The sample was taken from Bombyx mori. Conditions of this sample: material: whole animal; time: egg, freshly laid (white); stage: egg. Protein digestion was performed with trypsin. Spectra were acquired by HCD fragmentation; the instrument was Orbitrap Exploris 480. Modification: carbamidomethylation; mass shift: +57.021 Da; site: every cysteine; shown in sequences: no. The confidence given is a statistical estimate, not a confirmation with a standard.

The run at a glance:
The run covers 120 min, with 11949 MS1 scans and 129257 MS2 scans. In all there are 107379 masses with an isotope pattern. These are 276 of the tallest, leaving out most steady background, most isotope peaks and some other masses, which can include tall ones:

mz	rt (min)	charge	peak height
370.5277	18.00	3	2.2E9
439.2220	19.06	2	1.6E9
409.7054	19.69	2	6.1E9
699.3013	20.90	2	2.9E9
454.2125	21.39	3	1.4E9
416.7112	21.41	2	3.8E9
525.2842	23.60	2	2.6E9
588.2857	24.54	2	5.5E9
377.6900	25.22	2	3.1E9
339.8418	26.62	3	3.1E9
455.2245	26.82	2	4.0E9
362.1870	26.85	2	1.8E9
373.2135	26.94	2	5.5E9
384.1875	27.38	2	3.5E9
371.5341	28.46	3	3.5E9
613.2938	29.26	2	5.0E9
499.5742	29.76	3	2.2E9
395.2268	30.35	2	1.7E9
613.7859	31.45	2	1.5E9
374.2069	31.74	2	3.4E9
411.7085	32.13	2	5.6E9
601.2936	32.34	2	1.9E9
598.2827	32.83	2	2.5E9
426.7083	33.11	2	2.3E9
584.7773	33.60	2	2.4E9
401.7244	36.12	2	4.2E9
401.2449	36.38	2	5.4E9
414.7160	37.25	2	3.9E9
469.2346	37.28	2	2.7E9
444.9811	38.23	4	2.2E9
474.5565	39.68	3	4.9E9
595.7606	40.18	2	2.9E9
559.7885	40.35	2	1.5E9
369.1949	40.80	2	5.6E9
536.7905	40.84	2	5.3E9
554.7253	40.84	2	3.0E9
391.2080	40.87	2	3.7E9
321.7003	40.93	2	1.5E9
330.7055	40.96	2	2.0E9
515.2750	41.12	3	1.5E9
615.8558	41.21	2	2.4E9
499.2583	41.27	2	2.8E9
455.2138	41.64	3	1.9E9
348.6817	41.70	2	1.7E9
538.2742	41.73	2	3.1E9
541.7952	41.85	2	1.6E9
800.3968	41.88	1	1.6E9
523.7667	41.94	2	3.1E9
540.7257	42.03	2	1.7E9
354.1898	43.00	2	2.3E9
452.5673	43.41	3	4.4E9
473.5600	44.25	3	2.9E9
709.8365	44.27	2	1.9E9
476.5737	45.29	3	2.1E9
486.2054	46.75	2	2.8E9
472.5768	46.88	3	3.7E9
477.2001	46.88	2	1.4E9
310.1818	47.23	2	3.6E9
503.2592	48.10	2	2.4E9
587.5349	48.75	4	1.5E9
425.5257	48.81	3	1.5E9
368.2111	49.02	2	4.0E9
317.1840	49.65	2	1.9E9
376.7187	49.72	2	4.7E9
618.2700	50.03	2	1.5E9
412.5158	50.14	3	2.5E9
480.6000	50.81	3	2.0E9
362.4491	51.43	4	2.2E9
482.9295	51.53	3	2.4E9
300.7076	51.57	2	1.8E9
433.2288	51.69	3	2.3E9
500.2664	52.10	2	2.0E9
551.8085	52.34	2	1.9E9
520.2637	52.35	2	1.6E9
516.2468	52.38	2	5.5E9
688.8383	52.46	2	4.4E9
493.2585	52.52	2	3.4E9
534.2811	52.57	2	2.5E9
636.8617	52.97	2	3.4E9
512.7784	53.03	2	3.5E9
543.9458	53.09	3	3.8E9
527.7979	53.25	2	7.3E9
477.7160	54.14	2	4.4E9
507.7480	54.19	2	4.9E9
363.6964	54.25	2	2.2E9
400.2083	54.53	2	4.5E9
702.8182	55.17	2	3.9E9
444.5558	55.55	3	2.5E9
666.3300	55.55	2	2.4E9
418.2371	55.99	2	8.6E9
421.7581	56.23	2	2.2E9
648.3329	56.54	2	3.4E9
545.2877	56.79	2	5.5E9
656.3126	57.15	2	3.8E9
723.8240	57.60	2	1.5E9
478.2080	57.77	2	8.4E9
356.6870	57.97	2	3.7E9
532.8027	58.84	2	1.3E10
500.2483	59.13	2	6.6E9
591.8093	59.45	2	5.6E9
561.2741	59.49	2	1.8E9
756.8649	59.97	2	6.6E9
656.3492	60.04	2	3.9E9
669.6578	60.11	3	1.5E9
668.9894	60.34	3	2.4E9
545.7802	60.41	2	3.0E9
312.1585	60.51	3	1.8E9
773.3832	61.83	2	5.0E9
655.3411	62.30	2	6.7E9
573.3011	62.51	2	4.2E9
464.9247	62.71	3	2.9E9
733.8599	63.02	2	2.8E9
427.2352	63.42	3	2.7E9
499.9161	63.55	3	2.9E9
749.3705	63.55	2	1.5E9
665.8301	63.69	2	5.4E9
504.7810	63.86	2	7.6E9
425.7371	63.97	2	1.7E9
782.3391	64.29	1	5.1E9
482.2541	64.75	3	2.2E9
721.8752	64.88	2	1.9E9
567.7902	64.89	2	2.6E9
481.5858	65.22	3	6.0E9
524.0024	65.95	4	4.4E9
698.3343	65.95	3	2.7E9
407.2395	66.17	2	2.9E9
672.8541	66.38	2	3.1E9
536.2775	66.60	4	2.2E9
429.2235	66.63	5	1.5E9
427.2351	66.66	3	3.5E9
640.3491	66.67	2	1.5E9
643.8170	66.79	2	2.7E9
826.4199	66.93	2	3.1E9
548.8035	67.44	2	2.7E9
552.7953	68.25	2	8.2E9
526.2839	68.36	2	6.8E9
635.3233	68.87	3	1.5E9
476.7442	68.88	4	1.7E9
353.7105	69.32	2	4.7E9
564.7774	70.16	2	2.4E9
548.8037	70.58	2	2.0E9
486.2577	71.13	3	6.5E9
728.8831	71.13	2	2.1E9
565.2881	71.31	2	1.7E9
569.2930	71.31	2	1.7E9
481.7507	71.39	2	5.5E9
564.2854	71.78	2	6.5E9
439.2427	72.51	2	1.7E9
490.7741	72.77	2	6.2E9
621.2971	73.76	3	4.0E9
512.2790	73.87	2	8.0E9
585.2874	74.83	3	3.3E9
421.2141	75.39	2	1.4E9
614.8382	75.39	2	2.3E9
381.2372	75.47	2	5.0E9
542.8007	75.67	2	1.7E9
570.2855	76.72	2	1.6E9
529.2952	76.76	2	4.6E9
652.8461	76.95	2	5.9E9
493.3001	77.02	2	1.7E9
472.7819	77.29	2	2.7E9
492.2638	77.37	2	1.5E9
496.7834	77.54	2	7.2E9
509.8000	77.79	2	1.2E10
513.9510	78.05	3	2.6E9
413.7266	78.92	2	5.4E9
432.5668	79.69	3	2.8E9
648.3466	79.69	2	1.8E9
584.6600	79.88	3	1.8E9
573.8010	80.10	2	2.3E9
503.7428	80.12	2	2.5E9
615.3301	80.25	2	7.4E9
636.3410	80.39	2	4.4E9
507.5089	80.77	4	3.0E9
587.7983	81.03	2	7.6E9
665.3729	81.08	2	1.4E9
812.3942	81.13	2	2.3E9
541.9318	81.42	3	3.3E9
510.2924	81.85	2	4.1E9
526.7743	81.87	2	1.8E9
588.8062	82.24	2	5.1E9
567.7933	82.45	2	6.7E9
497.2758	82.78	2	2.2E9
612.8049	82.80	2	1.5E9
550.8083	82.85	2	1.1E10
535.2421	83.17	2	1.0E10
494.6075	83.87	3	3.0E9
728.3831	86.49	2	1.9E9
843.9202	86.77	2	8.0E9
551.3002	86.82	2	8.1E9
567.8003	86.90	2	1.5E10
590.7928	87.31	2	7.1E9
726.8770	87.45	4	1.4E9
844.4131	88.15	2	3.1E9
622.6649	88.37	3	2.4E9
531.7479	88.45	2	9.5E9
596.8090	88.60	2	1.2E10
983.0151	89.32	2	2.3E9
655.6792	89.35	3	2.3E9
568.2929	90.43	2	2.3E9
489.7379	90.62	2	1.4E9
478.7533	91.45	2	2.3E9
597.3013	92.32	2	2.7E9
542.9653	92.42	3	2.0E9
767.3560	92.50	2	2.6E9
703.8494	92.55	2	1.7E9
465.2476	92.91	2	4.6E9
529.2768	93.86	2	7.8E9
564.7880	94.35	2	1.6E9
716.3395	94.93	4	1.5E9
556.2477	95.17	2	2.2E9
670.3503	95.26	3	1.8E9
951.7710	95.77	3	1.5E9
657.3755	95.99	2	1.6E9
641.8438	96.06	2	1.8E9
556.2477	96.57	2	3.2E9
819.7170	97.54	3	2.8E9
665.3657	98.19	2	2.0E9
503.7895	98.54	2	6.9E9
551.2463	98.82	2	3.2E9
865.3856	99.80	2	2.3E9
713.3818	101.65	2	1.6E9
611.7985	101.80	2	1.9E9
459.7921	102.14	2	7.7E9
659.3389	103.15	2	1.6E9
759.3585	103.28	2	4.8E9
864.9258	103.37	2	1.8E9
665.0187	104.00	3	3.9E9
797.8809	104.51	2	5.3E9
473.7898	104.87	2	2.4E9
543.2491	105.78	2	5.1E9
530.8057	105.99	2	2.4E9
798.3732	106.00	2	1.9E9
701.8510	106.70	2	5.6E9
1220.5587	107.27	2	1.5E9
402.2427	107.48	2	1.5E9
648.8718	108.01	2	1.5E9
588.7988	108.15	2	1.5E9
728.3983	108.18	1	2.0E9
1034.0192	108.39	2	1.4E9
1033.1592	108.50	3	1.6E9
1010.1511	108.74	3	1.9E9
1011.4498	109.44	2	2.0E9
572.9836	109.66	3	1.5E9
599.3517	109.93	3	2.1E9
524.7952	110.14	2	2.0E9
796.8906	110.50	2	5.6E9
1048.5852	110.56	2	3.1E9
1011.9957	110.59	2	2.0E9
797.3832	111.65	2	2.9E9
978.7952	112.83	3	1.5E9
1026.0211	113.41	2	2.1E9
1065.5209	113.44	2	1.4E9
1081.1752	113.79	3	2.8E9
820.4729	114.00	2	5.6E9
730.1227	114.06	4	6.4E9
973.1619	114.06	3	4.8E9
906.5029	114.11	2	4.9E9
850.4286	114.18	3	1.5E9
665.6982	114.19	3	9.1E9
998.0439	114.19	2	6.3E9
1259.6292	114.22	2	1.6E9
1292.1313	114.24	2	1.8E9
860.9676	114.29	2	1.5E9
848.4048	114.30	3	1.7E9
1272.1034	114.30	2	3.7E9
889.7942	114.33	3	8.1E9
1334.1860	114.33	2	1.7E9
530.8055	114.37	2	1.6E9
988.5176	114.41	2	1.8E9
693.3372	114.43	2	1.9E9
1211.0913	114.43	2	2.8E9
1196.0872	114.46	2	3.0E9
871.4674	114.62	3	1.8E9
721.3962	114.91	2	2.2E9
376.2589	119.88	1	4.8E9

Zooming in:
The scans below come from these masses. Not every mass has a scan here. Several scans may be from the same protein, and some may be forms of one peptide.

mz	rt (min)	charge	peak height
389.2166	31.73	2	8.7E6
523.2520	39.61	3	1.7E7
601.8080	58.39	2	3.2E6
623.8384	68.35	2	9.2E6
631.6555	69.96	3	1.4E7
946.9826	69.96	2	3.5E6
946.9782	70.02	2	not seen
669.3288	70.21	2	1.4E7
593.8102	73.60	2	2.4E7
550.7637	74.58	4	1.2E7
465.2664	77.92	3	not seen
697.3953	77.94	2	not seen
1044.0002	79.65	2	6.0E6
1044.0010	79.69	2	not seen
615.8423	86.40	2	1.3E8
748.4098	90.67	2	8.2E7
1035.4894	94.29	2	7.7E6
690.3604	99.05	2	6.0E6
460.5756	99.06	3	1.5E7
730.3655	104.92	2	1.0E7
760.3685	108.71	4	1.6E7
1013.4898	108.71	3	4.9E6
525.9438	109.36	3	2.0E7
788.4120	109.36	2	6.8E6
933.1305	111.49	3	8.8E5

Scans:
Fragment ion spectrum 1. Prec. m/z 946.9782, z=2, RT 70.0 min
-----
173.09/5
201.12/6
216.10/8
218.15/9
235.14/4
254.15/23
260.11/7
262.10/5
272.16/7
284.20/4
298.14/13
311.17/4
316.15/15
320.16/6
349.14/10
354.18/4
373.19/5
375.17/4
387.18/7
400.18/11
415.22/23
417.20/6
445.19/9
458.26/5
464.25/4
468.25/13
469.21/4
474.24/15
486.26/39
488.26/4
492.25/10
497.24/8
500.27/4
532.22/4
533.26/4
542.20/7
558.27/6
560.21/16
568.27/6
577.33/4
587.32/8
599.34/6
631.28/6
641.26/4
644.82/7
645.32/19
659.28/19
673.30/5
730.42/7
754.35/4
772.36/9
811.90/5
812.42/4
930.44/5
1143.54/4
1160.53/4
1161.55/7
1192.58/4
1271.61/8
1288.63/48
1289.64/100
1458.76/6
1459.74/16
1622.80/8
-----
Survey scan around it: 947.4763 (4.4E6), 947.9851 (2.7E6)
Fragment ions:
m/z 218.15: y2 +AK
m/z 730.42: y6
m/z 1288.63: y11
m/z 644.82: y11^2
m/z 173.09: b2 +AT
m/z 272.16: b3 +V
m/z 492.25: b5 +YG
m/z 201.12: y2-17
m/z 464.25: y8-17^2
m/z 1271.61: y11-17
m/z 254.15: b3-18
m/z 474.24: b5-18
m/z 587.32: b6-18
m/z 320.16: VYG internal
Sequences that fit:
  ATVYGIPSCVDRENIAK (confidence 0.90)
Source protein: E1 ubiquitin-activating enzyme (A0A8R2AJ07)

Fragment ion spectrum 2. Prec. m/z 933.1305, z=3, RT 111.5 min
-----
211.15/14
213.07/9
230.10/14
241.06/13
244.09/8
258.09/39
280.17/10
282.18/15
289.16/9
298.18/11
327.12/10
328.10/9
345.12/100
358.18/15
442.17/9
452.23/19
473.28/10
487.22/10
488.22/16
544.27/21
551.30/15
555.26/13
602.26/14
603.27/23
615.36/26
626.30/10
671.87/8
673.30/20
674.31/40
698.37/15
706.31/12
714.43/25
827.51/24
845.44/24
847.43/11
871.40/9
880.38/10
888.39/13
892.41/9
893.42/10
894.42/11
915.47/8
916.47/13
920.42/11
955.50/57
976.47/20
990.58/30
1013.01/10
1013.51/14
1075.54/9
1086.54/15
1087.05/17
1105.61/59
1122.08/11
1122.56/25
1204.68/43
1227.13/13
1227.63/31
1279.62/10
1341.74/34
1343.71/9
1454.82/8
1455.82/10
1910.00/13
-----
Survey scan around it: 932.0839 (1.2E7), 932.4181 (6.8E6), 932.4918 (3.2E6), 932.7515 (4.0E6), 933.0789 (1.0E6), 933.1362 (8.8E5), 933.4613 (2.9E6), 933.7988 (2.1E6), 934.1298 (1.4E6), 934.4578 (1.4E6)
Fragment ions:
m/z 473.28: y4
m/z 615.36: y6 +AA
m/z 714.43: y7 +V
m/z 827.51: y8 +I
m/z 990.58: y9 +Y
m/z 1105.61: y10 +D
m/z 1204.68: y11 +V
m/z 1341.74: y12 +H
m/z 1454.82: y13 +L
m/z 1910.00: y17
m/z 955.50: y17^2
m/z 1013.01: y18^2 +D
m/z 1086.54: y19^2 +F
m/z 1227.13: y22^2 +PLA
m/z 847.43: y23^3 +S
m/z 258.09: b2 +CP
m/z 345.12: b3 +S
m/z 555.26: b5 +PL
m/z 626.30: b6 +A
m/z 888.39: b8 +FD
m/z 230.10: a2
m/z 211.15: PL internal
m/z 280.17: SPL-18 internal
m/z 282.18: PLA internal
m/z 298.18: SPL internal
m/z 544.27: PLAFD internal
m/z 706.31: PNDELH internal
m/z 1013.51: y18^2 isotope
m/z 1227.63: y22^2 isotope
m/z 1455.82: y13 isotope
Sequences that fit:
  CPSPLAFDPNDELHVDYIVAAANLR (confidence 0.99)
Source protein: E1 ubiquitin-activating enzyme (A0A8R2AJ07)

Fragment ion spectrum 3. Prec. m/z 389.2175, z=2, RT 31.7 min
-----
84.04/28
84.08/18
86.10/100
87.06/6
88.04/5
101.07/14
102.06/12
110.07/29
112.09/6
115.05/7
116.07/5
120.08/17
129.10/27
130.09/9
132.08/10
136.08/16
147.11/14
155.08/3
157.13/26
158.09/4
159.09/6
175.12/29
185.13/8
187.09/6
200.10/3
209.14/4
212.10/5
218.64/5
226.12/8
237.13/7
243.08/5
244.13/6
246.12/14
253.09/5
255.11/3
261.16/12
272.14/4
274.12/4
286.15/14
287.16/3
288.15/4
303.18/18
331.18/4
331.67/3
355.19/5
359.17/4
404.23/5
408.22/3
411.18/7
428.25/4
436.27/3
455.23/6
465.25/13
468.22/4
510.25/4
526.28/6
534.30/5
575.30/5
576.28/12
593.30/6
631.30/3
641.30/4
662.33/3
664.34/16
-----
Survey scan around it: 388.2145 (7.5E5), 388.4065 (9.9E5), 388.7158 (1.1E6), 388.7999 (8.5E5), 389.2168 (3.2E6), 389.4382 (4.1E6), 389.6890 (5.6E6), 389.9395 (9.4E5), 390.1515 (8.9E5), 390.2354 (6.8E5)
Fragment ions:
m/z 147.11: y1 +K
m/z 261.16: y2 +N
m/z 408.22: y3 +F
m/z 465.25: y4 +G
m/z 593.30: y5 +Q
m/z 664.34: y6 +A
m/z 185.13: b2 +LA
m/z 129.10: y1-18
m/z 130.09: y1-17
m/z 244.13: y2-17
m/z 576.28: y5-17
m/z 157.13: a2
m/z 84.04: imm(Q-17)
m/z 84.08: imm(K-17)
m/z 86.10: imm(L/I)
m/z 87.06: imm(N)
m/z 101.07: imm(Q)
m/z 120.08: imm(F)
Sequences that fit:
  LAQGFNK (confidence 0.99)
Source protein: E1 ubiquitin-activating enzyme (A0A8R2AJ07)

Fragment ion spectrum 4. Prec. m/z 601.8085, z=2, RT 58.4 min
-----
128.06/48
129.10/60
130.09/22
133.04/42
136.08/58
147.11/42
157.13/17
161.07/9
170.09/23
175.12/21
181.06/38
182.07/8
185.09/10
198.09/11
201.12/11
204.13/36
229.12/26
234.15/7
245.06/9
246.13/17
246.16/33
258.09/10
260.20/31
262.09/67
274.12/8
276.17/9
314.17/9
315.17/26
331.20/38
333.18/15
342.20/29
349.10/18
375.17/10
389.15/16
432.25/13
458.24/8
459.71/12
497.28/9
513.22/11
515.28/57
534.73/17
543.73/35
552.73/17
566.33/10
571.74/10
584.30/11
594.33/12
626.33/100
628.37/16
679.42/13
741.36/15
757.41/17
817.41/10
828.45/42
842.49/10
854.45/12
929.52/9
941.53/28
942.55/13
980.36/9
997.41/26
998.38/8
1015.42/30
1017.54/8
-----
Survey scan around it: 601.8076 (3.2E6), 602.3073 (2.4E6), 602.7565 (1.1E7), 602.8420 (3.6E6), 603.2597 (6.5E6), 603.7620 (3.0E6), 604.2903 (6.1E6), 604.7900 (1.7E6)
Fragment ions:
m/z 147.11: y1 +K
m/z 234.15: y2 +S
m/z 331.20: y3 +P
m/z 515.28: y5 +PS
m/z 628.37: y6 +L
m/z 757.41: y7 +E
m/z 828.45: y8 +A
m/z 941.53: y9 +I
m/z 262.09: b2 +NM(ox)
m/z 375.17: b3 +I
m/z 129.10: y1-18
m/z 130.09: y1-17
m/z 314.17: y3-17
m/z 497.28: y5-18
m/z 198.09: b2-64
m/z 245.06: b2-17
Sequences that fit:
  NM(ox)IAELPSPSK (confidence 0.99)
Source protein: E1 ubiquitin-activating enzyme (A0A8R2AJ07)

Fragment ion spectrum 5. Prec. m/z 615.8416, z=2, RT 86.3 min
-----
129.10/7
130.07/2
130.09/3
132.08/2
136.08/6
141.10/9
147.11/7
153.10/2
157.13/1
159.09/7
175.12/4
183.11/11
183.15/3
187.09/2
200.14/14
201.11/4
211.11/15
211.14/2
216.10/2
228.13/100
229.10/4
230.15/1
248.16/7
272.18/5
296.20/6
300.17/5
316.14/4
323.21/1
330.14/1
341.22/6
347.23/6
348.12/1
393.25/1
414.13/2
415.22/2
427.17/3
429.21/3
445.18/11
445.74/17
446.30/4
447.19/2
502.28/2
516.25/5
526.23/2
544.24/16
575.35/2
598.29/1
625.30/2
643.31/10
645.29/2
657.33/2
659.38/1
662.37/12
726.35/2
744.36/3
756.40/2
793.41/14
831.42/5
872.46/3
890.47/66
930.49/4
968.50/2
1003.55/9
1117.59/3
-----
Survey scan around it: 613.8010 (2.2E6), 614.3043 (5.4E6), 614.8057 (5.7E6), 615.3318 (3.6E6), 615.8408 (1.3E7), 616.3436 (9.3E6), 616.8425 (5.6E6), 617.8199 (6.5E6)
Fragment ions:
m/z 147.11: y1 +K
m/z 248.16: y2 +T
m/z 347.23: y3 +V
m/z 446.30: y4 +V
m/z 575.35: y5 +E
m/z 662.37: y6 +S
m/z 793.41: y7 +M
m/z 890.47: y8 +P
m/z 445.74: y8^2
m/z 1003.55: y9 +L
m/z 502.28: y9^2
m/z 1117.59: y10 +N
m/z 228.13: b2 +LN
m/z 341.22: b3 +L
m/z 129.10: y1-18
m/z 130.09: y1-17
m/z 230.15: y2-18
m/z 872.46: y8-18
m/z 211.11: b2-17
m/z 323.21: b3-18
m/z 200.14: a2
m/z 183.15: LP-28 internal
m/z 201.11: PM-28 internal
m/z 211.14: LP internal
m/z 229.10: PM internal
m/z 348.12: MSE internal
m/z 445.18: PMSE internal
m/z 447.19: MSEV internal
m/z 544.24: PMSEV internal
m/z 643.31: PMSEVV internal
Sequences that fit:
  LNLPMSEVVTK (confidence 0.99)
Source protein: E1 ubiquitin-activating enzyme (A0A8R2AJ07)

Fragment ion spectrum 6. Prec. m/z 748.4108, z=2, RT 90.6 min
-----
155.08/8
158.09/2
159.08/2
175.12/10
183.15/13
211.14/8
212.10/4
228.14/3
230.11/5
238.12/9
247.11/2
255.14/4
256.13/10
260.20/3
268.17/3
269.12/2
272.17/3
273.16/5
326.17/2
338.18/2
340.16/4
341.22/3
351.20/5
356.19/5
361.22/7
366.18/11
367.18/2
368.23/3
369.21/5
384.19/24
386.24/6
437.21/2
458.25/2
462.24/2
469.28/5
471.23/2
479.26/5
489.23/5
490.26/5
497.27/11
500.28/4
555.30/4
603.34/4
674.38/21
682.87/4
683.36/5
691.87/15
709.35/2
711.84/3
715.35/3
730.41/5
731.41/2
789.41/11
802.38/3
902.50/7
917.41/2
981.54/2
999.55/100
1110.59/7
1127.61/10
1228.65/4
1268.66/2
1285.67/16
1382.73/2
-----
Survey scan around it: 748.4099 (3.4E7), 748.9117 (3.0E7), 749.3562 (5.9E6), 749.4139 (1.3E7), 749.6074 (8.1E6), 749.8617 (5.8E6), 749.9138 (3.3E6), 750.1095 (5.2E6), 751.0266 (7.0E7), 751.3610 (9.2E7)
Fragment ions:
m/z 175.12: y1 +R
m/z 361.22: y3 +SV
m/z 490.26: y4 +E
m/z 603.34: y5 +I
m/z 674.38: y6 +A
m/z 789.41: y7 +D
m/z 902.50: y8 +L
m/z 999.55: y9 +P
m/z 500.28: y9^2
m/z 1127.61: y10 +Q
m/z 1228.65: y11 +T
m/z 1285.67: y12 +G
m/z 1382.73: y13 +P
m/z 691.87: y13^2
m/z 211.14: b2 +LP
m/z 268.17: b3 +G
m/z 369.21: b4 +T
m/z 497.27: b5 +Q
m/z 158.09: y1-17
m/z 981.54: y9-18
m/z 1110.59: y10-17
m/z 555.30: y10-18^2
m/z 682.87: y13-18^2
m/z 683.36: y13-17^2
m/z 351.20: b4-18
m/z 479.26: b5-18
m/z 183.15: a2
m/z 341.22: a4
m/z 469.28: a5
m/z 155.08: PG internal
m/z 159.08: GT internal
m/z 212.10: TQ-18 internal
m/z 230.11: TQ internal
m/z 238.12: PGT-18 internal
m/z 256.13: PGT internal
m/z 326.17: PLD internal
m/z 384.19: PGTQ internal
Sequences that fit:
  LPGTQPLDAIESVR (confidence 0.99)
Source protein: E1 ubiquitin-activating enzyme (A0A8R2AJ07)

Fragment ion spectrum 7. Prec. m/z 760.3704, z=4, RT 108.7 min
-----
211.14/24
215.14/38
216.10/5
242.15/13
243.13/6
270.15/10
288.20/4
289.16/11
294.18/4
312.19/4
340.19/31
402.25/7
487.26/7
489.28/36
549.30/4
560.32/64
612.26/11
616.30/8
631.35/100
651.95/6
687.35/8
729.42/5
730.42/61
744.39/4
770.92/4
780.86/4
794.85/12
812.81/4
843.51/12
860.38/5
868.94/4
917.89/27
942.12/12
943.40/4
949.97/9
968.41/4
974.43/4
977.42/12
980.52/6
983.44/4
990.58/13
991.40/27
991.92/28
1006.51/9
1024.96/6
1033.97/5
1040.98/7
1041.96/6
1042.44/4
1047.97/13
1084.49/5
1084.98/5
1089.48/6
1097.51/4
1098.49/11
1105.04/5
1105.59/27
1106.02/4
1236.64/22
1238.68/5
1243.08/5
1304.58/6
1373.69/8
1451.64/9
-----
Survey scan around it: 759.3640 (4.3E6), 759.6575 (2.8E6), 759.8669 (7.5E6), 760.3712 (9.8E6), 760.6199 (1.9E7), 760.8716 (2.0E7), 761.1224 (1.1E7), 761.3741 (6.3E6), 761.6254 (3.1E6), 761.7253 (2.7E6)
Fragment ions:
m/z 288.20: y2 +LR
m/z 402.25: y3 +N
m/z 489.28: y4 +S
m/z 560.32: y5 +A
m/z 631.35: y6 +A
m/z 730.42: y7 +V
m/z 843.51: y8 +I
m/z 990.58: y9 +F
m/z 1105.59: y10 +D
m/z 1236.64: y11 +M
m/z 1373.69: y12 +H
m/z 687.35: y12^2
m/z 1040.98: y18^2
m/z 1243.08: y21^2 +FEK
m/z 942.12: y24^3 +PLE
m/z 215.14: b2 +IT
m/z 312.19: b3 +P
m/z 1024.96: b17^2
m/z 1098.49: b18^2 +F
m/z 294.18: b3-18
m/z 1089.48: b18-18^2
m/z 211.14: PL internal
m/z 216.10: TN internal
m/z 242.15: VAA internal
m/z 243.13: LE internal
m/z 340.19: PLE internal
m/z 487.26: PLEF internal
m/z 616.30: PLEFE internal
Sequences that fit:
  ITPLEFEKDDDTNFHMDFIVAASNLR (confidence 0.99)
Source protein: E1 ubiquitin-activating enzyme (A0A8R2AJ07)

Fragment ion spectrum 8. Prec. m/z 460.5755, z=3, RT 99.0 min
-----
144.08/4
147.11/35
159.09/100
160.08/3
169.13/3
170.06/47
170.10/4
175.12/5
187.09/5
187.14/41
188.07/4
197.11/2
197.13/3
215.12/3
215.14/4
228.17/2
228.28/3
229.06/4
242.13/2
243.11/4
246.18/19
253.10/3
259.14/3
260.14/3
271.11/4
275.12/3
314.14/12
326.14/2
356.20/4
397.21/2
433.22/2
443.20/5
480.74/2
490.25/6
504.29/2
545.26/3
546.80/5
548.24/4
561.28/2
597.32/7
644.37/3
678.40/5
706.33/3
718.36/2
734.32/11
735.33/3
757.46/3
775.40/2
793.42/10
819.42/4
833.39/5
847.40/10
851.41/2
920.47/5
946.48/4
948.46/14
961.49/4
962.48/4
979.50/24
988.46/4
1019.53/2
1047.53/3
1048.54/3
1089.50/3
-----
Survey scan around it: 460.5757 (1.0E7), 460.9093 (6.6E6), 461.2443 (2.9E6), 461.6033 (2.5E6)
Fragment ions:
m/z 147.11: y1 +K
m/z 246.18: y2 +V
m/z 678.40: y5 +RFE
m/z 793.42: y6 +D
m/z 397.21: y6^2
m/z 979.50: y7 +W
m/z 490.25: y7^2
m/z 546.80: y8^2 +L
m/z 597.32: y9^2 +T
m/z 228.17: y2-18
m/z 961.49: y7-18
m/z 962.48: y7-17
m/z 988.46: b7-17
m/z 260.14: a2
m/z 187.14: TL-28 internal
m/z 197.13: TL-18 internal
m/z 215.14: TL internal
m/z 433.22: RFE internal
m/z 548.24: DRFE internal
m/z 159.09: imm(W)
Sequences that fit:
  WTLWDRFEVK (confidence 0.99)
Source protein: E1 ubiquitin-activating enzyme (A0A8R2AJ07)

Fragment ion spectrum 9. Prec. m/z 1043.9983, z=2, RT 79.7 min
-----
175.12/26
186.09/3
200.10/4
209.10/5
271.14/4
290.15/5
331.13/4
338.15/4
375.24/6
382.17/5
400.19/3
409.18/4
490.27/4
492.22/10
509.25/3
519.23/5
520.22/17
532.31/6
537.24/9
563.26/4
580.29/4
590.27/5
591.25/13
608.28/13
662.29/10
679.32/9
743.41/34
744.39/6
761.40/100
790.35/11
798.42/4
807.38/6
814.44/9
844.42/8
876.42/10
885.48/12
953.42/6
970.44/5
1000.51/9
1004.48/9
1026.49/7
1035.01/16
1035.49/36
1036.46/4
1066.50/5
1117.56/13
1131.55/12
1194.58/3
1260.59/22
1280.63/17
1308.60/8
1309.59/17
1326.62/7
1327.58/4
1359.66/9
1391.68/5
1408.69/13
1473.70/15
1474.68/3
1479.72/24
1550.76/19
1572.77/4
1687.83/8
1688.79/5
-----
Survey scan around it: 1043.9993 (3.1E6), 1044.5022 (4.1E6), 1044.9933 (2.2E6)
Fragment ions:
m/z 175.12: y1 +R
m/z 290.15: y2 +D
m/z 761.40: y6
m/z 876.42: y7 +D
m/z 1004.48: y8 +Q
m/z 1117.56: y9 +L
m/z 1280.63: y10 +Y
m/z 1408.69: y11 +Q
m/z 1479.72: y12 +A
m/z 1550.76: y13 +A
m/z 1687.83: y14 +H
m/z 844.42: y14^2
m/z 200.10: b2 +QA
m/z 271.14: b3 +A
m/z 400.19: b4 +E
m/z 537.24: b5 +H
m/z 608.28: b6 +A
m/z 679.32: b7 +A
m/z 807.38: b8 +Q
m/z 970.44: b9 +Y
m/z 1326.62: b12 +LQD
m/z 382.17: b4-18
m/z 519.23: b5-18
m/z 520.22: b5-17
m/z 590.27: b6-18
m/z 591.25: b6-17
m/z 662.29: b7-17
m/z 790.35: b8-17
m/z 953.42: b9-17
m/z 1066.50: b10-17
m/z 1308.60: b12-18
m/z 1309.59: b12-17
m/z 509.25: a5
m/z 580.29: a6
m/z 1035.49: prec-17^2
m/z 209.10: HA internal
m/z 338.15: AEH internal
m/z 409.18: AAEH internal
Sequences that fit:
  QAAEHAAQYLQDPNFLDR (confidence 0.99)
Source protein: E1 ubiquitin-activating enzyme (A0A8R2AJ07)

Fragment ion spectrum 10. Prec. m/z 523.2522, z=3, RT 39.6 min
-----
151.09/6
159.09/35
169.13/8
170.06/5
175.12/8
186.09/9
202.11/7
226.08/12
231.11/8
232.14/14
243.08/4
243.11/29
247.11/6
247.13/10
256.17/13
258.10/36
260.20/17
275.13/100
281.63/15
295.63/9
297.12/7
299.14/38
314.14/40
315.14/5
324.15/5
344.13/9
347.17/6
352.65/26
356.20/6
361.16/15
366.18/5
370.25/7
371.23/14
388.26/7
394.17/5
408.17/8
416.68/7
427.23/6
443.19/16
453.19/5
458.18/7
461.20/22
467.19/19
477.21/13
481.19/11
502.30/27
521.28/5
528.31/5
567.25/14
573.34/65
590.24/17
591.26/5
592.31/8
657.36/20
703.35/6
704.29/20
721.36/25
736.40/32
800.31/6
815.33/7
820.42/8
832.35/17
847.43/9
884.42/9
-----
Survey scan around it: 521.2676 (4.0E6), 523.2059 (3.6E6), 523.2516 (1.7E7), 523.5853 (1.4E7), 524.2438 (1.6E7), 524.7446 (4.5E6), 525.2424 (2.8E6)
Fragment ions:
m/z 260.20: y2 +IK
m/z 388.26: y3 +Q
m/z 502.30: y4 +N
m/z 573.34: y5 +A
m/z 736.40: y6 +Y
m/z 275.13: b2 +HH
m/z 461.20: b3 +W
m/z 231.11: b3^2
m/z 590.24: b4 +E
m/z 295.63: b4^2
m/z 704.29: b5 +N
m/z 352.65: b5^2
m/z 832.35: b6 +Q
m/z 416.68: b6^2
m/z 370.25: y3-18
m/z 371.23: y3-17
m/z 847.43: y7-17
m/z 344.13: b5-17^2
m/z 815.33: b6-17
m/z 408.17: b6-17^2
m/z 186.09: AN internal
m/z 243.11: NQ internal
m/z 314.14: ANQ internal
m/z 324.15: HW internal
m/z 356.20: NQI internal
m/z 427.23: ANQI internal
m/z 453.19: HWE internal
m/z 477.21: NQYA internal
m/z 159.09: imm(W)
Sequences that fit:
  HHWENQYANQIK (confidence 0.99)
Source protein: E1 ubiquitin-activating enzyme (A0A8R2AJ07)

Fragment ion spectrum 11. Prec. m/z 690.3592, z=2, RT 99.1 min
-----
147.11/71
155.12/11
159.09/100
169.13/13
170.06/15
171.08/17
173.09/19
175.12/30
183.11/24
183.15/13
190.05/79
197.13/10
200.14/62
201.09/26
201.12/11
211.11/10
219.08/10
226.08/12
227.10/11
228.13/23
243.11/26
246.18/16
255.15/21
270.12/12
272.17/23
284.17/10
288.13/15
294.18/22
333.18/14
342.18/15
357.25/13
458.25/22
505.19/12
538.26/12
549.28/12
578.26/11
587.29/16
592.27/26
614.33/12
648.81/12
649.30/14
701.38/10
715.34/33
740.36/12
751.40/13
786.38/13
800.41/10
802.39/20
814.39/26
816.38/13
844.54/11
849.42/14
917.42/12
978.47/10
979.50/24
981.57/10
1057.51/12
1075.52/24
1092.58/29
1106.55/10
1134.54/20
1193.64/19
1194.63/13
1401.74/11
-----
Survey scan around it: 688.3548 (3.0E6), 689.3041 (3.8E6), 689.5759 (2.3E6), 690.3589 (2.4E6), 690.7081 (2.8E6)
Same neutral mass as scan 8, at another charge and at about the same time. Shared peaks include that scan's y1, y2 and y7.
Fragment ions:
m/z 147.11: y1 +K
m/z 246.18: y2 +V
m/z 979.50: y7
m/z 1092.58: y8 +L
m/z 1193.64: y9 +T
m/z 288.13: b2 +WT
m/z 587.29: b4 +LW
m/z 1134.54: b8
m/z 270.12: b2-18
m/z 1106.55: a8
m/z 159.09: imm(W)
Sequences that fit:
  WTLWDRFEVK (confidence 0.99)
Source protein: E1 ubiquitin-activating enzyme (A0A8R2AJ07)
Probable co-eluting peptide: NLNQVVGFSEHSVVLLGEK, charge 3, m/z 690.37; its peaks: b2 228.13, y3 333.18, b3 342.18, y9 981.57, y13 1401.74

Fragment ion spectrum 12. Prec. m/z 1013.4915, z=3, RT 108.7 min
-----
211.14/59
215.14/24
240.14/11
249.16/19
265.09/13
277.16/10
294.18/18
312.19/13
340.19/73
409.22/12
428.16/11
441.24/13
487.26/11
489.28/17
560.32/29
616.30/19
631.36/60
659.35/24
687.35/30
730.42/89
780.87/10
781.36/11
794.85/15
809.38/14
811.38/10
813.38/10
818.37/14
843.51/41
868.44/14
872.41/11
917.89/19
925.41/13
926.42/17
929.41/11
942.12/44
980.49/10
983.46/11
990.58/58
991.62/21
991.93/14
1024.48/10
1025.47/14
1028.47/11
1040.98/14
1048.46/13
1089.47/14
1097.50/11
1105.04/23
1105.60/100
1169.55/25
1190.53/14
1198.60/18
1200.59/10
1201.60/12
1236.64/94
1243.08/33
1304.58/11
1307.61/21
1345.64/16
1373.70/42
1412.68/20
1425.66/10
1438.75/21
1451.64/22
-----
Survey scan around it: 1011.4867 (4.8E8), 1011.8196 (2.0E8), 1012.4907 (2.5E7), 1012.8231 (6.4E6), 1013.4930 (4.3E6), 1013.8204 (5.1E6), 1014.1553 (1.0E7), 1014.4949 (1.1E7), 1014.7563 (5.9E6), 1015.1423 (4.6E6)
Same neutral mass as scan 7, in a different charge state and at about the same time. The peaks in common include scan 7's y9, y10, y11, y12, y12^2, y18^2, y21^2 and y24^3.
Fragment ions:
m/z 489.28: y4
m/z 560.32: y5 +A
m/z 631.36: y6 +A
m/z 730.42: y7 +V
m/z 843.51: y8 +I
m/z 990.58: y9 +F
m/z 1105.60: y10 +D
m/z 1236.64: y11 +M
m/z 1373.70: y12 +H
m/z 687.35: y12^2
m/z 868.44: y15^2 +TNF
m/z 983.46: y17^2 +DD
m/z 1040.98: y18^2 +D
m/z 1105.04: y19^2 +K
m/z 1169.55: y20^2 +E
m/z 1243.08: y21^2 +F
m/z 1307.61: y22^2 +E
m/z 1412.68: y24^2 +PL
m/z 942.12: y24^3
m/z 215.14: b2 +IT
m/z 312.19: b3 +P
m/z 294.18: b3-18
m/z 1089.47: b18-18^2
m/z 211.14: PL internal
m/z 340.19: PLE internal
m/z 441.24: TPLE internal
m/z 487.26: PLEF internal
m/z 616.30: PLEFE internal
Sequences that fit:
  ITPLEFEKDDDTNFHMDFIVAASNLR (confidence 0.99)
Source protein: E1 ubiquitin-activating enzyme (A0A8R2AJ07)

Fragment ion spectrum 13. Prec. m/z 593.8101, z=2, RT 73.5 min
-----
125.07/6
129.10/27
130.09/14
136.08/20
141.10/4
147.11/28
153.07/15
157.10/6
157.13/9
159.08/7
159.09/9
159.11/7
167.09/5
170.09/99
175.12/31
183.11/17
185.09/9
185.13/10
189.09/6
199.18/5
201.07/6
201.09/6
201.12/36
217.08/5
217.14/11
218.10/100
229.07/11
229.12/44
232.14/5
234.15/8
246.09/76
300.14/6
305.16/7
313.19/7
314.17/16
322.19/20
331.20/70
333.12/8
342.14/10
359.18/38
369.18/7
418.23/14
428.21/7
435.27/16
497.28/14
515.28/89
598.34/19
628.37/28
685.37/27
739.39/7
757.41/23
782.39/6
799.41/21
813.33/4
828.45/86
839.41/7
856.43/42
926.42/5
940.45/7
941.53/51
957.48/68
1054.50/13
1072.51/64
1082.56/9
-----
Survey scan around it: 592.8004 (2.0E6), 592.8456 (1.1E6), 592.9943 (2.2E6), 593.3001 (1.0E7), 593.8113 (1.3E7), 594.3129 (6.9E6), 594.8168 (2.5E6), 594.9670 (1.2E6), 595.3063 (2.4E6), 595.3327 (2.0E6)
Relative to scan 4, this peptide measures about 16.00 Da lighter. The peaks in common include that scan's y1, y2, y3, y5, y6, y7, y8 and y9. Shifted by that mass: scan 4's b2 to 246.09, b3 to 359.18.
Fragment ions:
m/z 147.11: y1 +K
m/z 234.15: y2 +S
m/z 331.20: y3 +P
m/z 418.23: y4 +S
m/z 515.28: y5 +P
m/z 628.37: y6 +L
m/z 757.41: y7 +E
m/z 828.45: y8 +A
m/z 941.53: y9 +I
m/z 246.09: b2 +NM
m/z 359.18: b3 +I
m/z 856.43: b8
m/z 129.10: y1-18
m/z 130.09: y1-17
m/z 313.19: y3-18
m/z 314.17: y3-17
m/z 497.28: y5-18
m/z 739.39: y7-18
m/z 229.07: b2-17
m/z 342.14: b3-17
m/z 218.10: a2
m/z 157.10: PS-28 internal
m/z 157.13: IA-28 internal
m/z 185.09: PS internal
m/z 185.13: IA internal
m/z 201.09: AE internal
m/z 369.18: PSPS internal
Sequences that fit:
  NMIAELPSPSK (confidence 0.99)
Source protein: E1 ubiquitin-activating enzyme (A0A8R2AJ07)

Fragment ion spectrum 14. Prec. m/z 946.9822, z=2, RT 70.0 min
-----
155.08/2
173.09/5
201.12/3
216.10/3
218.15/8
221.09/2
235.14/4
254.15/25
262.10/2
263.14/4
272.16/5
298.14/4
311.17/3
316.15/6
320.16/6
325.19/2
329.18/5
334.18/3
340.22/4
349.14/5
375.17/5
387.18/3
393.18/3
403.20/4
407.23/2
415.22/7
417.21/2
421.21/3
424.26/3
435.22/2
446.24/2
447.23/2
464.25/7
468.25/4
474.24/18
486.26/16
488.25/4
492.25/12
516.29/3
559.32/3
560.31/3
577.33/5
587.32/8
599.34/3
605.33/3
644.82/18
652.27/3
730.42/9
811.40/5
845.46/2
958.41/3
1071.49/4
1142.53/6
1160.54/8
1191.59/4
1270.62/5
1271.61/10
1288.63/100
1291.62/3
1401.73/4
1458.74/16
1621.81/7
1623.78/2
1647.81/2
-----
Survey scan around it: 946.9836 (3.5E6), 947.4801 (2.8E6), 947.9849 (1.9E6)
Same precursor as scan 1 and at about the same time. The peaks in common include scan 1's b2, b3, b5, y2, y6, y11 and y11^2.
Fragment ions:
m/z 218.15: y2 +AK
m/z 730.42: y6
m/z 1191.59: y10
m/z 1288.63: y11 +P
m/z 644.82: y11^2
m/z 1401.73: y12 +I
m/z 1458.74: y13 +G
m/z 1621.81: y14 +Y
m/z 811.40: y14^2
m/z 173.09: b2 +AT
m/z 272.16: b3 +V
m/z 435.22: b4 +Y
m/z 492.25: b5 +G
m/z 605.33: b6 +I
m/z 201.12: y2-17
m/z 464.25: y8-17^2
m/z 1270.62: y11-18
m/z 1271.61: y11-17
m/z 155.08: b2-18
m/z 254.15: b3-18
m/z 417.21: b4-18
m/z 474.24: b5-18
m/z 587.32: b6-18
m/z 407.23: a4
m/z 577.33: a6
m/z 221.09: YG internal
m/z 235.14: VY-28 internal
m/z 263.14: VY internal
m/z 320.16: VYG internal
m/z 334.18: YGI internal
m/z 421.21: TVYG internal
Sequences that fit:
  ATVYGIPSCVDRENIAK (confidence 0.99)
Source protein: E1 ubiquitin-activating enzyme (A0A8R2AJ07)

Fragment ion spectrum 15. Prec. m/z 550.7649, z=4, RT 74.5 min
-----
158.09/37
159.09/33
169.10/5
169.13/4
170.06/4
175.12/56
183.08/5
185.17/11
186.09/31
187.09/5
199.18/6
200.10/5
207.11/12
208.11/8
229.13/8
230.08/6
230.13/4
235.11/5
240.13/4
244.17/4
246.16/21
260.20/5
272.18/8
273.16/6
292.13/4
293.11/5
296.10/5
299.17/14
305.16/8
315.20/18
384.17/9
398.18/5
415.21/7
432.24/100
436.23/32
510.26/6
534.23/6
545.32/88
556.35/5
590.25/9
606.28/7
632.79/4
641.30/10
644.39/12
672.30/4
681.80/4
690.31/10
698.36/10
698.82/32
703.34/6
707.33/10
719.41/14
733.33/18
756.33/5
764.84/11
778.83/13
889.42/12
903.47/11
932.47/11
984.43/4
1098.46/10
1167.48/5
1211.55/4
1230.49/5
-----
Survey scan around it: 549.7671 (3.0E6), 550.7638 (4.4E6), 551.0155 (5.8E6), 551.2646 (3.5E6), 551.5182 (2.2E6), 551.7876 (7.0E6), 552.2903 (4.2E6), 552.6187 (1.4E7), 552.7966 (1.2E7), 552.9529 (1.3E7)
Fragment ions:
m/z 175.12: y1 +R
m/z 246.16: y2 +A
m/z 432.24: y3 +W
m/z 545.32: y4 +I
m/z 273.16: y4^2
m/z 644.39: y5 +V
m/z 186.09: b2 +NA
m/z 299.17: b3 +I
m/z 698.36: b6 +NER
m/z 932.47: b8 +PH
m/z 510.26: b9^2 +S
m/z 641.30: b11^2 +FD
m/z 698.82: b12^2 +D
m/z 778.83: b13^2 +C
m/z 229.13: y2-17
m/z 415.21: y3-17
m/z 208.11: y3-17^2
m/z 632.79: b11-17^2
m/z 690.31: b12-17^2
m/z 158.09: a2
m/z 207.11: SF-28 internal
m/z 235.11: SF internal
m/z 159.09: imm(W)
m/z 187.09: b2 isotope
Sequences that fit:
  NAINERPHSFDDCVIWAR (confidence 0.99)
Source protein: E1 ubiquitin-activating enzyme (A0A8R2AJ07)

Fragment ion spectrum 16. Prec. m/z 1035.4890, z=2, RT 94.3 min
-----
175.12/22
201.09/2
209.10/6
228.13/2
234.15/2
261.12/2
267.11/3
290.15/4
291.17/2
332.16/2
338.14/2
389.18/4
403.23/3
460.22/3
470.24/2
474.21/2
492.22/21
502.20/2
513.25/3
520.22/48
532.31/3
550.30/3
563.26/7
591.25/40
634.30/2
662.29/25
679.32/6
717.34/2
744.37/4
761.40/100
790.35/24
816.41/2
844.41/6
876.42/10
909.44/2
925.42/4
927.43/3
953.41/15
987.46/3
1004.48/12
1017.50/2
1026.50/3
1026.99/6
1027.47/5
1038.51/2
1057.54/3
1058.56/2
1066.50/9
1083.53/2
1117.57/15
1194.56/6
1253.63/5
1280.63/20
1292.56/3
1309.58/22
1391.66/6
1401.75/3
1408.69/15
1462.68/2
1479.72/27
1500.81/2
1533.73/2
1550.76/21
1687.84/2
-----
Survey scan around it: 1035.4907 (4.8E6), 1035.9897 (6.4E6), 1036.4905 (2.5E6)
Against scan 9, the neutral mass is about 17.02 Da lighter. Shared peaks include that scan's y7, y8, y9, y10, y11, y12, y13 and y14^2. Shifted by that mass: scan 9's b5 to 520.22, b6 to 591.25, b7 to 662.29, b8 to 790.35, b9 to 953.41.
Fragment ions:
m/z 175.12: y1 +R
m/z 290.15: y2 +D
m/z 403.23: y3 +L
m/z 550.30: y4 +F
m/z 761.40: y6 +PN
m/z 876.42: y7 +D
m/z 1004.48: y8 +Q
m/z 1117.57: y9 +L
m/z 1280.63: y10 +Y
m/z 1408.69: y11 +Q
m/z 1479.72: y12 +A
m/z 1550.76: y13 +A
m/z 844.41: y14^2 +H
m/z 520.22: b5
m/z 591.25: b6 +A
m/z 662.29: b7 +A
m/z 790.35: b8 +Q
m/z 953.41: b9 +Y
m/z 1066.50: b10 +L
m/z 1194.56: b11 +Q
m/z 1309.58: b12 +D
m/z 744.37: y6-17
m/z 987.46: y8-17
m/z 1391.66: y11-17
m/z 1533.73: y13-17
m/z 502.20: b5-18
m/z 1292.56: b12-17
m/z 492.22: a5
m/z 563.26: a6
m/z 634.30: a7
m/z 925.42: a9
m/z 1038.51: a10
m/z 1026.99: prec-17^2
m/z 201.09: AE internal
m/z 209.10: HA internal
m/z 267.11: EH internal
m/z 338.14: AEH internal
Sequences that fit:
  (pyro)-QAAEHAAQYLQDPNFLDR (confidence 0.99)
Source protein: E1 ubiquitin-activating enzyme (A0A8R2AJ07)

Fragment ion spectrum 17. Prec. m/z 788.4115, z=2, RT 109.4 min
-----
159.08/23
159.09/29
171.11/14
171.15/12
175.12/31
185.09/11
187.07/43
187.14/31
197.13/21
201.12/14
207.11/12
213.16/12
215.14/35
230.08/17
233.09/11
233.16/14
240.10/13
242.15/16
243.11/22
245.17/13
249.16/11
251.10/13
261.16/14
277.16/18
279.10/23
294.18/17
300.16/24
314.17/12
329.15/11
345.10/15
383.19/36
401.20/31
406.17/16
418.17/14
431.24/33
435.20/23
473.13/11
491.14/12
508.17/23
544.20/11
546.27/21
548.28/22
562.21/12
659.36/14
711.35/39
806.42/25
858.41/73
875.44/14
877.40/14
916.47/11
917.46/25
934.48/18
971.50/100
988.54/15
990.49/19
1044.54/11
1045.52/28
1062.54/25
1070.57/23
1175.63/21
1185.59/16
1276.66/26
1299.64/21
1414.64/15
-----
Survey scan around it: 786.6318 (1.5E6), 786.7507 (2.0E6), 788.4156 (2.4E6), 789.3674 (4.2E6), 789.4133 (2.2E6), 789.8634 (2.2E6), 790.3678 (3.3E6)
Fragment ions:
m/z 294.18: y2 +FK
m/z 431.24: y3 +H
m/z 546.27: y4 +D
m/z 659.36: y5 +L
m/z 806.42: y6 +F
m/z 934.48: y7 +Q
m/z 1062.54: y8 +Q
m/z 1175.63: y9 +L
m/z 187.07: b2 +GE
m/z 300.16: b3 +I
m/z 401.20: b4 +T
m/z 277.16: y2-17
m/z 916.47: y7-18
m/z 1045.52: y8-17
m/z 383.19: b4-18
m/z 159.08: a2
Sequences that fit:
  GEITLQQFLDHFK (confidence 0.99)
Source protein: E1 ubiquitin-activating enzyme (A0A8R2AJ07)

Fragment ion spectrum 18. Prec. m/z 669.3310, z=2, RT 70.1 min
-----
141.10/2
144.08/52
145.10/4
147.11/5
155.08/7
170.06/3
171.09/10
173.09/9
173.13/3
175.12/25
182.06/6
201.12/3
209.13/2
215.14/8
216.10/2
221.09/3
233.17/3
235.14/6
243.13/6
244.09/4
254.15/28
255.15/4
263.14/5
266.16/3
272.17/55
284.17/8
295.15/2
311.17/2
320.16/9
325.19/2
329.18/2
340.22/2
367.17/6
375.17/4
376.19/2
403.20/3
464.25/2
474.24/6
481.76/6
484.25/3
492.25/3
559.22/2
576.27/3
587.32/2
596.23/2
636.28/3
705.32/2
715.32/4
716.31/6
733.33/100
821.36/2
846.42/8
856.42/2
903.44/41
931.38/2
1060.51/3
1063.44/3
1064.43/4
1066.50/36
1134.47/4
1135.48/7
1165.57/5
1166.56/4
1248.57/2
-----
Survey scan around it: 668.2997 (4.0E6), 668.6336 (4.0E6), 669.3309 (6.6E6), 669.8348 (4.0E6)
Against scan 1, the neutral mass is about 555.29 Da lighter. The peaks in common include scan 1's b2 and b5. Moved by the same mass, divided by the ion's charge: that scan's y6 to 175.12 (y1 here), y11 to 733.33 (y6 here), y11^2 to 367.17 (y6^2 here).
Fragment ions:
m/z 175.12: y1 +R
m/z 636.28: y5
m/z 733.33: y6 +P
m/z 367.17: y6^2
m/z 846.42: y7 +I
m/z 903.44: y8 +G
m/z 1066.50: y9 +Y
m/z 1165.57: y10 +V
m/z 173.09: b2 +AT
m/z 492.25: b5 +VYG
m/z 715.32: y6-18
m/z 716.31: y6-17
m/z 155.08: b2-18
m/z 254.15: b3-18
m/z 474.24: b5-18
m/z 587.32: b6-18
m/z 145.10: a2
m/z 464.25: a5
m/z 173.13: TV-28 internal
m/z 201.12: TV internal
m/z 221.09: YG internal
m/z 235.14: VY-28 internal
m/z 263.14: VY internal
m/z 320.16: VYG internal
m/z 559.22: PSCVD internal
Sequences that fit:
  ATVYGIPSCVDR (confidence 0.99)
Source protein: E1 ubiquitin-activating enzyme (A0A8R2AJ07)

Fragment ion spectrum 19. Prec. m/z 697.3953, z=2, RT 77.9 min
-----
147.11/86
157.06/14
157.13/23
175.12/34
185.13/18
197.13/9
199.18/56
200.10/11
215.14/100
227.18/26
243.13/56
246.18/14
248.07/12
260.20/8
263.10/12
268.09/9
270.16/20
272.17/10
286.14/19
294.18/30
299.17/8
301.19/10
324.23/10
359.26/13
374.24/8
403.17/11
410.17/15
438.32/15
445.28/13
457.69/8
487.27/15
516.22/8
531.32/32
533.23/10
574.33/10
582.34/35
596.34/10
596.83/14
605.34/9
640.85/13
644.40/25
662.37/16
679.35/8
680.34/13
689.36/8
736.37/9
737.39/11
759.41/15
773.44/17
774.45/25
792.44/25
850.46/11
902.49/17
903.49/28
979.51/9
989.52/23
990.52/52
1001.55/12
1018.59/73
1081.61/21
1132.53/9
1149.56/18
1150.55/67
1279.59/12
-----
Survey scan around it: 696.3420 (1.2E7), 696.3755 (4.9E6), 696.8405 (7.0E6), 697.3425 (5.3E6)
Against scan 3, the neutral mass is about 616.36 Da heavier. Recurring here: that scan's b2 and y1. Moved by the same mass: scan 3's y4 to 1081.61 (y9 here).
Fragment ions:
m/z 147.11: y1 +K
m/z 294.18: y2 +F
m/z 1081.61: y9
m/z 605.34: y10^2 +Q
m/z 640.85: y11^2 +A
m/z 185.13: b2 +LA
m/z 759.41: b7
m/z 1001.55: b9 +LE
m/z 596.34: y10-18^2
m/z 596.83: y10-17^2
m/z 157.13: a2
Sequences that fit:
  LAQGFNKLEVFK (confidence 0.99)
Source protein: E1 ubiquitin-activating enzyme (A0A8R2AJ07)

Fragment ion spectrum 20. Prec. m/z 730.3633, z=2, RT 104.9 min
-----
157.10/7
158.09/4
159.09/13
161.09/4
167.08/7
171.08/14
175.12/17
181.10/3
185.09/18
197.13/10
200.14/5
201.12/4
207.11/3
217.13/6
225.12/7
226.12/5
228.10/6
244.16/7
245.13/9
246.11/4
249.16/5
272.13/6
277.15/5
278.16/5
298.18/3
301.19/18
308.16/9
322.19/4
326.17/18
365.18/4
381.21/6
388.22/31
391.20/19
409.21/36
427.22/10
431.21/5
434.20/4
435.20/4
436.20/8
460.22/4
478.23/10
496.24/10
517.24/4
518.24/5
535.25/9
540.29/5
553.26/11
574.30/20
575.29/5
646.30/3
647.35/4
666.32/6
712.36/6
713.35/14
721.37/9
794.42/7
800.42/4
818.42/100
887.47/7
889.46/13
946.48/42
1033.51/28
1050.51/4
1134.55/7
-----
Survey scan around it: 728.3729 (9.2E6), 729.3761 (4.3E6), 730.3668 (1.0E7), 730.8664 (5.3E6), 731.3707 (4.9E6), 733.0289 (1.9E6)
Fragment ions:
m/z 244.16: y2 +PK
m/z 301.19: y3 +G
m/z 388.22: y4 +S
m/z 574.30: y5 +W
m/z 721.37: y6 +F
m/z 818.42: y7 +P
m/z 889.46: y8 +A
m/z 946.48: y9 +G
m/z 1033.51: y10 +S
m/z 1134.55: y11 +T
m/z 225.12: b2 +(pyro)-QL
m/z 326.17: b3 +T
m/z 427.22: b4 +T
m/z 800.42: y7-18
m/z 207.11: b2-18
m/z 308.16: b3-18
m/z 409.21: b4-18
m/z 496.24: b5-18
m/z 553.26: b6-18
m/z 197.13: a2
m/z 298.18: a3
m/z 217.13: PF-28 internal
m/z 226.12: GAP internal
m/z 228.10: TSG-18 internal
m/z 245.13: PF internal
m/z 246.11: TSG internal
m/z 431.21: PFW internal
m/z 518.24: PFWS internal
m/z 159.09: imm(W)
Sequences that fit:
  (pyro)-QLTTSGAPFWSGPK (confidence 0.99)
Source protein: E1 ubiquitin-activating enzyme (A0A8R2AJ07)

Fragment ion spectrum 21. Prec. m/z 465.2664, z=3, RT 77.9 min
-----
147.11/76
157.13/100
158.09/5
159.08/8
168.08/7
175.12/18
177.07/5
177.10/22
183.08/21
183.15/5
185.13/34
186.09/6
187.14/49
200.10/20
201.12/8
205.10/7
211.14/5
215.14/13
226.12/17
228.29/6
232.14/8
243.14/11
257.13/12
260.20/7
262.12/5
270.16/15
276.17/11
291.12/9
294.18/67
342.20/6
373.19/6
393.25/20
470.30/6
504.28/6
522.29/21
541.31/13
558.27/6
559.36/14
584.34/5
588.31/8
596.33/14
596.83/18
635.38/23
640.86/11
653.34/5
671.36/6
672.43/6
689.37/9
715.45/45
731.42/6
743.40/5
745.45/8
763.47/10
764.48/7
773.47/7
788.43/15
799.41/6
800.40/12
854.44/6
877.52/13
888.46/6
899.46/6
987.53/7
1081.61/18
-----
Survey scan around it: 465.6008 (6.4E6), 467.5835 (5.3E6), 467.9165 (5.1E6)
The same neutral mass as scan 19, in a different charge state and at about the same time. The peaks in common include that scan's b2, y1, y2, y9 and y11^2.
Fragment ions:
m/z 147.11: y1 +K
m/z 294.18: y2 +F
m/z 393.25: y3 +V
m/z 522.29: y4 +E
m/z 635.38: y5 +L
m/z 763.47: y6 +K
m/z 877.52: y7 +N
m/z 1081.61: y9 +GF
m/z 541.31: y9^2
m/z 640.86: y11^2 +AQ
m/z 185.13: b2 +LA
m/z 276.17: y2-18
m/z 504.28: y4-18
m/z 745.45: y6-18
m/z 596.33: y10-18^2
m/z 596.83: y10-17^2
m/z 157.13: a2
m/z 158.09: QG-28 internal
m/z 177.10: GF-28 internal
m/z 186.09: QG internal
m/z 200.10: AQ internal
m/z 205.10: GF internal
m/z 257.13: AQG internal
m/z 262.12: FN internal
m/z 342.20: LEV internal
m/z 470.30: KLEV internal
Sequences that fit:
  LAQGFNKLEVFK (confidence 0.99)
Source protein: E1 ubiquitin-activating enzyme (A0A8R2AJ07)

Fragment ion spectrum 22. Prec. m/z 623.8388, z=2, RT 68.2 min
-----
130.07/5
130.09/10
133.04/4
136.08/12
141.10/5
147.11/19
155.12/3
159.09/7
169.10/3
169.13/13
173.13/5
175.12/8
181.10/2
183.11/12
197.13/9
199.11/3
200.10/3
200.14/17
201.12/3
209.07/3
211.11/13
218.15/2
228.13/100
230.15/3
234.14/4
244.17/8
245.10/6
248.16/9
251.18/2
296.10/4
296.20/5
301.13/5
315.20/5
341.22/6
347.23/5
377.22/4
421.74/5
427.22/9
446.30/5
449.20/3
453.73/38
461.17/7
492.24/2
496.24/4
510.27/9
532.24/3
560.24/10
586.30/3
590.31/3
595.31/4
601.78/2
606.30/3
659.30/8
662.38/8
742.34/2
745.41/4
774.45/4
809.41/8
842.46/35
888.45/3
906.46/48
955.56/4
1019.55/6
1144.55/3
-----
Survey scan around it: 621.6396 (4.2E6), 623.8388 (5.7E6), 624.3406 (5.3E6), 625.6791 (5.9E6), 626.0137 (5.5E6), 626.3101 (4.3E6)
Compared with scan 5, the neutral mass is about 15.99 Da heavier. Recurring here: scan 5's b2, b3, y1, y2, y3, y4 and y6. Moved by the same mass, divided by the ion's charge: that scan's y7 to 809.41, y8 to 906.46, y8^2 to 453.73, y9 to 1019.55.
Fragment ions:
m/z 147.11: y1 +K
m/z 248.16: y2 +T
m/z 347.23: y3 +V
m/z 446.30: y4 +V
m/z 662.38: y6 +SE
m/z 809.41: y7 +M(ox)
m/z 906.46: y8 +P
m/z 453.73: y8^2
m/z 1019.55: y9 +L
m/z 228.13: b2 +LN
m/z 341.22: b3 +L
m/z 130.09: y1-17
m/z 230.15: y2-18
m/z 745.41: y7-64
m/z 842.46: y8-64
m/z 888.45: y8-18
m/z 421.74: y8-64^2
m/z 211.11: b2-17
m/z 200.14: a2
m/z 173.13: VT-28 internal
m/z 183.11: VT-18 internal
m/z 201.12: VT internal
m/z 245.10: PM(ox) internal
m/z 461.17: PM(ox)SE internal
m/z 560.24: PM(ox)SEV internal
m/z 659.30: PM(ox)SEVV internal
Sequences that fit:
  LNLPM(ox)SEVVTK (confidence 0.99)
Source protein: E1 ubiquitin-activating enzyme (A0A8R2AJ07)

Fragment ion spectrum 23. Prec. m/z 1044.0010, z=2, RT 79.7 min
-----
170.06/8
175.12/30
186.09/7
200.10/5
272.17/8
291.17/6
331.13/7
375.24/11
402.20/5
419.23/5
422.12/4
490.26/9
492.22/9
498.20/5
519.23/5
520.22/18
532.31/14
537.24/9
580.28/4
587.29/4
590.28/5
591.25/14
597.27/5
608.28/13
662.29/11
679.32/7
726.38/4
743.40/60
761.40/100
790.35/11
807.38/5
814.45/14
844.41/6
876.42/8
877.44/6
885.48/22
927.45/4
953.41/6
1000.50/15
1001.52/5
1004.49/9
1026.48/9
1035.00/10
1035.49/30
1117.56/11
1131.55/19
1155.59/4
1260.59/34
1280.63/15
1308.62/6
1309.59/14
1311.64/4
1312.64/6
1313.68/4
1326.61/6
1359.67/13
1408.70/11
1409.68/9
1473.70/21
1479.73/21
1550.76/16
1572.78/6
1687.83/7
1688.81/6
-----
The same precursor as scan 9 and at about the same time. Recurring here: scan 9's y8, y9, y10, y11, y12, y13, y14 and y14^2.
Fragment ions:
m/z 175.12: y1 +R
m/z 761.40: y6
m/z 876.42: y7 +D
m/z 1004.49: y8 +Q
m/z 1117.56: y9 +L
m/z 1280.63: y10 +Y
m/z 1408.70: y11 +Q
m/z 1479.73: y12 +A
m/z 1550.76: y13 +A
m/z 1687.83: y14 +H
m/z 844.41: y14^2
m/z 200.10: b2 +QA
m/z 537.24: b5 +AEH
m/z 608.28: b6 +A
m/z 679.32: b7 +A
m/z 807.38: b8 +Q
m/z 1326.61: b12
m/z 519.23: b5-18
m/z 520.22: b5-17
m/z 590.28: b6-18
m/z 591.25: b6-17
m/z 662.29: b7-17
m/z 790.35: b8-17
m/z 953.41: b9-17
m/z 1309.59: b12-17
m/z 580.28: a6
m/z 1035.00: prec-18^2
m/z 1035.49: prec-17^2
Sequences that fit:
  QAAEHAAQYLQDPNFLDR (confidence 0.99)
Source protein: E1 ubiquitin-activating enzyme (A0A8R2AJ07)

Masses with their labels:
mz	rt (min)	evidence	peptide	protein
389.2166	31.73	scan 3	LAQGFNK	E1 ubiquitin-activating enzyme (A0A8R2AJ07)
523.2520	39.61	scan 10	HHWENQYANQIK	E1 ubiquitin-activating enzyme (A0A8R2AJ07)
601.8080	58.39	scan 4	NM(ox)IAELPSPSK	E1 ubiquitin-activating enzyme (A0A8R2AJ07)
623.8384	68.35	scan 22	LNLPM(ox)SEVVTK	E1 ubiquitin-activating enzyme (A0A8R2AJ07)
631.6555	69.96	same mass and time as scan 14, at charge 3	ATVYGIPSCVDRENIAK	E1 ubiquitin-activating enzyme (A0A8R2AJ07)
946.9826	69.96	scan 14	ATVYGIPSCVDRENIAK	E1 ubiquitin-activating enzyme (A0A8R2AJ07)
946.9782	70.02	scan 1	ATVYGIPSCVDRENIAK	E1 ubiquitin-activating enzyme (A0A8R2AJ07)
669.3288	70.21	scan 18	ATVYGIPSCVDR	E1 ubiquitin-activating enzyme (A0A8R2AJ07)
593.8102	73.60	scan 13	NMIAELPSPSK	E1 ubiquitin-activating enzyme (A0A8R2AJ07)
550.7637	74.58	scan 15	NAINERPHSFDDCVIWAR	E1 ubiquitin-activating enzyme (A0A8R2AJ07)
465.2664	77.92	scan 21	LAQGFNKLEVFK	E1 ubiquitin-activating enzyme (A0A8R2AJ07)
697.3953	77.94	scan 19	LAQGFNKLEVFK	E1 ubiquitin-activating enzyme (A0A8R2AJ07)
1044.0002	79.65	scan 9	QAAEHAAQYLQDPNFLDR	E1 ubiquitin-activating enzyme (A0A8R2AJ07)
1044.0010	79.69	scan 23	QAAEHAAQYLQDPNFLDR	E1 ubiquitin-activating enzyme (A0A8R2AJ07)
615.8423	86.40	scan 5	LNLPMSEVVTK	E1 ubiquitin-activating enzyme (A0A8R2AJ07)
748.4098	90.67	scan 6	LPGTQPLDAIESVR	E1 ubiquitin-activating enzyme (A0A8R2AJ07)
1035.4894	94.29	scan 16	(pyro)-QAAEHAAQYLQDPNFLDR	E1 ubiquitin-activating enzyme (A0A8R2AJ07)
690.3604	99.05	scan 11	WTLWDRFEVK	E1 ubiquitin-activating enzyme (A0A8R2AJ07)
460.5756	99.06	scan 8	WTLWDRFEVK	E1 ubiquitin-activating enzyme (A0A8R2AJ07)
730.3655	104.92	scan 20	(pyro)-QLTTSGAPFWSGPK	E1 ubiquitin-activating enzyme (A0A8R2AJ07)
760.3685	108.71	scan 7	ITPLEFEKDDDTNFHMDFIVAASNLR	E1 ubiquitin-activating enzyme (A0A8R2AJ07)
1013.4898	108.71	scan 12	ITPLEFEKDDDTNFHMDFIVAASNLR	E1 ubiquitin-activating enzyme (A0A8R2AJ07)
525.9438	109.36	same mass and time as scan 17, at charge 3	GEITLQQFLDHFK	E1 ubiquitin-activating enzyme (A0A8R2AJ07)
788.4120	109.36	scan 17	GEITLQQFLDHFK	E1 ubiquitin-activating enzyme (A0A8R2AJ07)
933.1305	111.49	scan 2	CPSPLAFDPNDELHVDYIVAAANLR	E1 ubiquitin-activating enzyme (A0A8R2AJ07)

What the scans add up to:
- Scans 1, 2, 3, 4, 5, 6, 7, 8, 9, 10, 11, 12, 13, 14, 15, 16, 17, 18, 19, 20, 21, 22 and 23: 15 peptides of E1 ubiquitin-activating enzyme (A0A8R2AJ07). These scans cover residues 650-667, 671-714, 724-737, 739-780, 819-829, 835-860, 903-914, 943-965 and 996-1006 of its 1043 residues.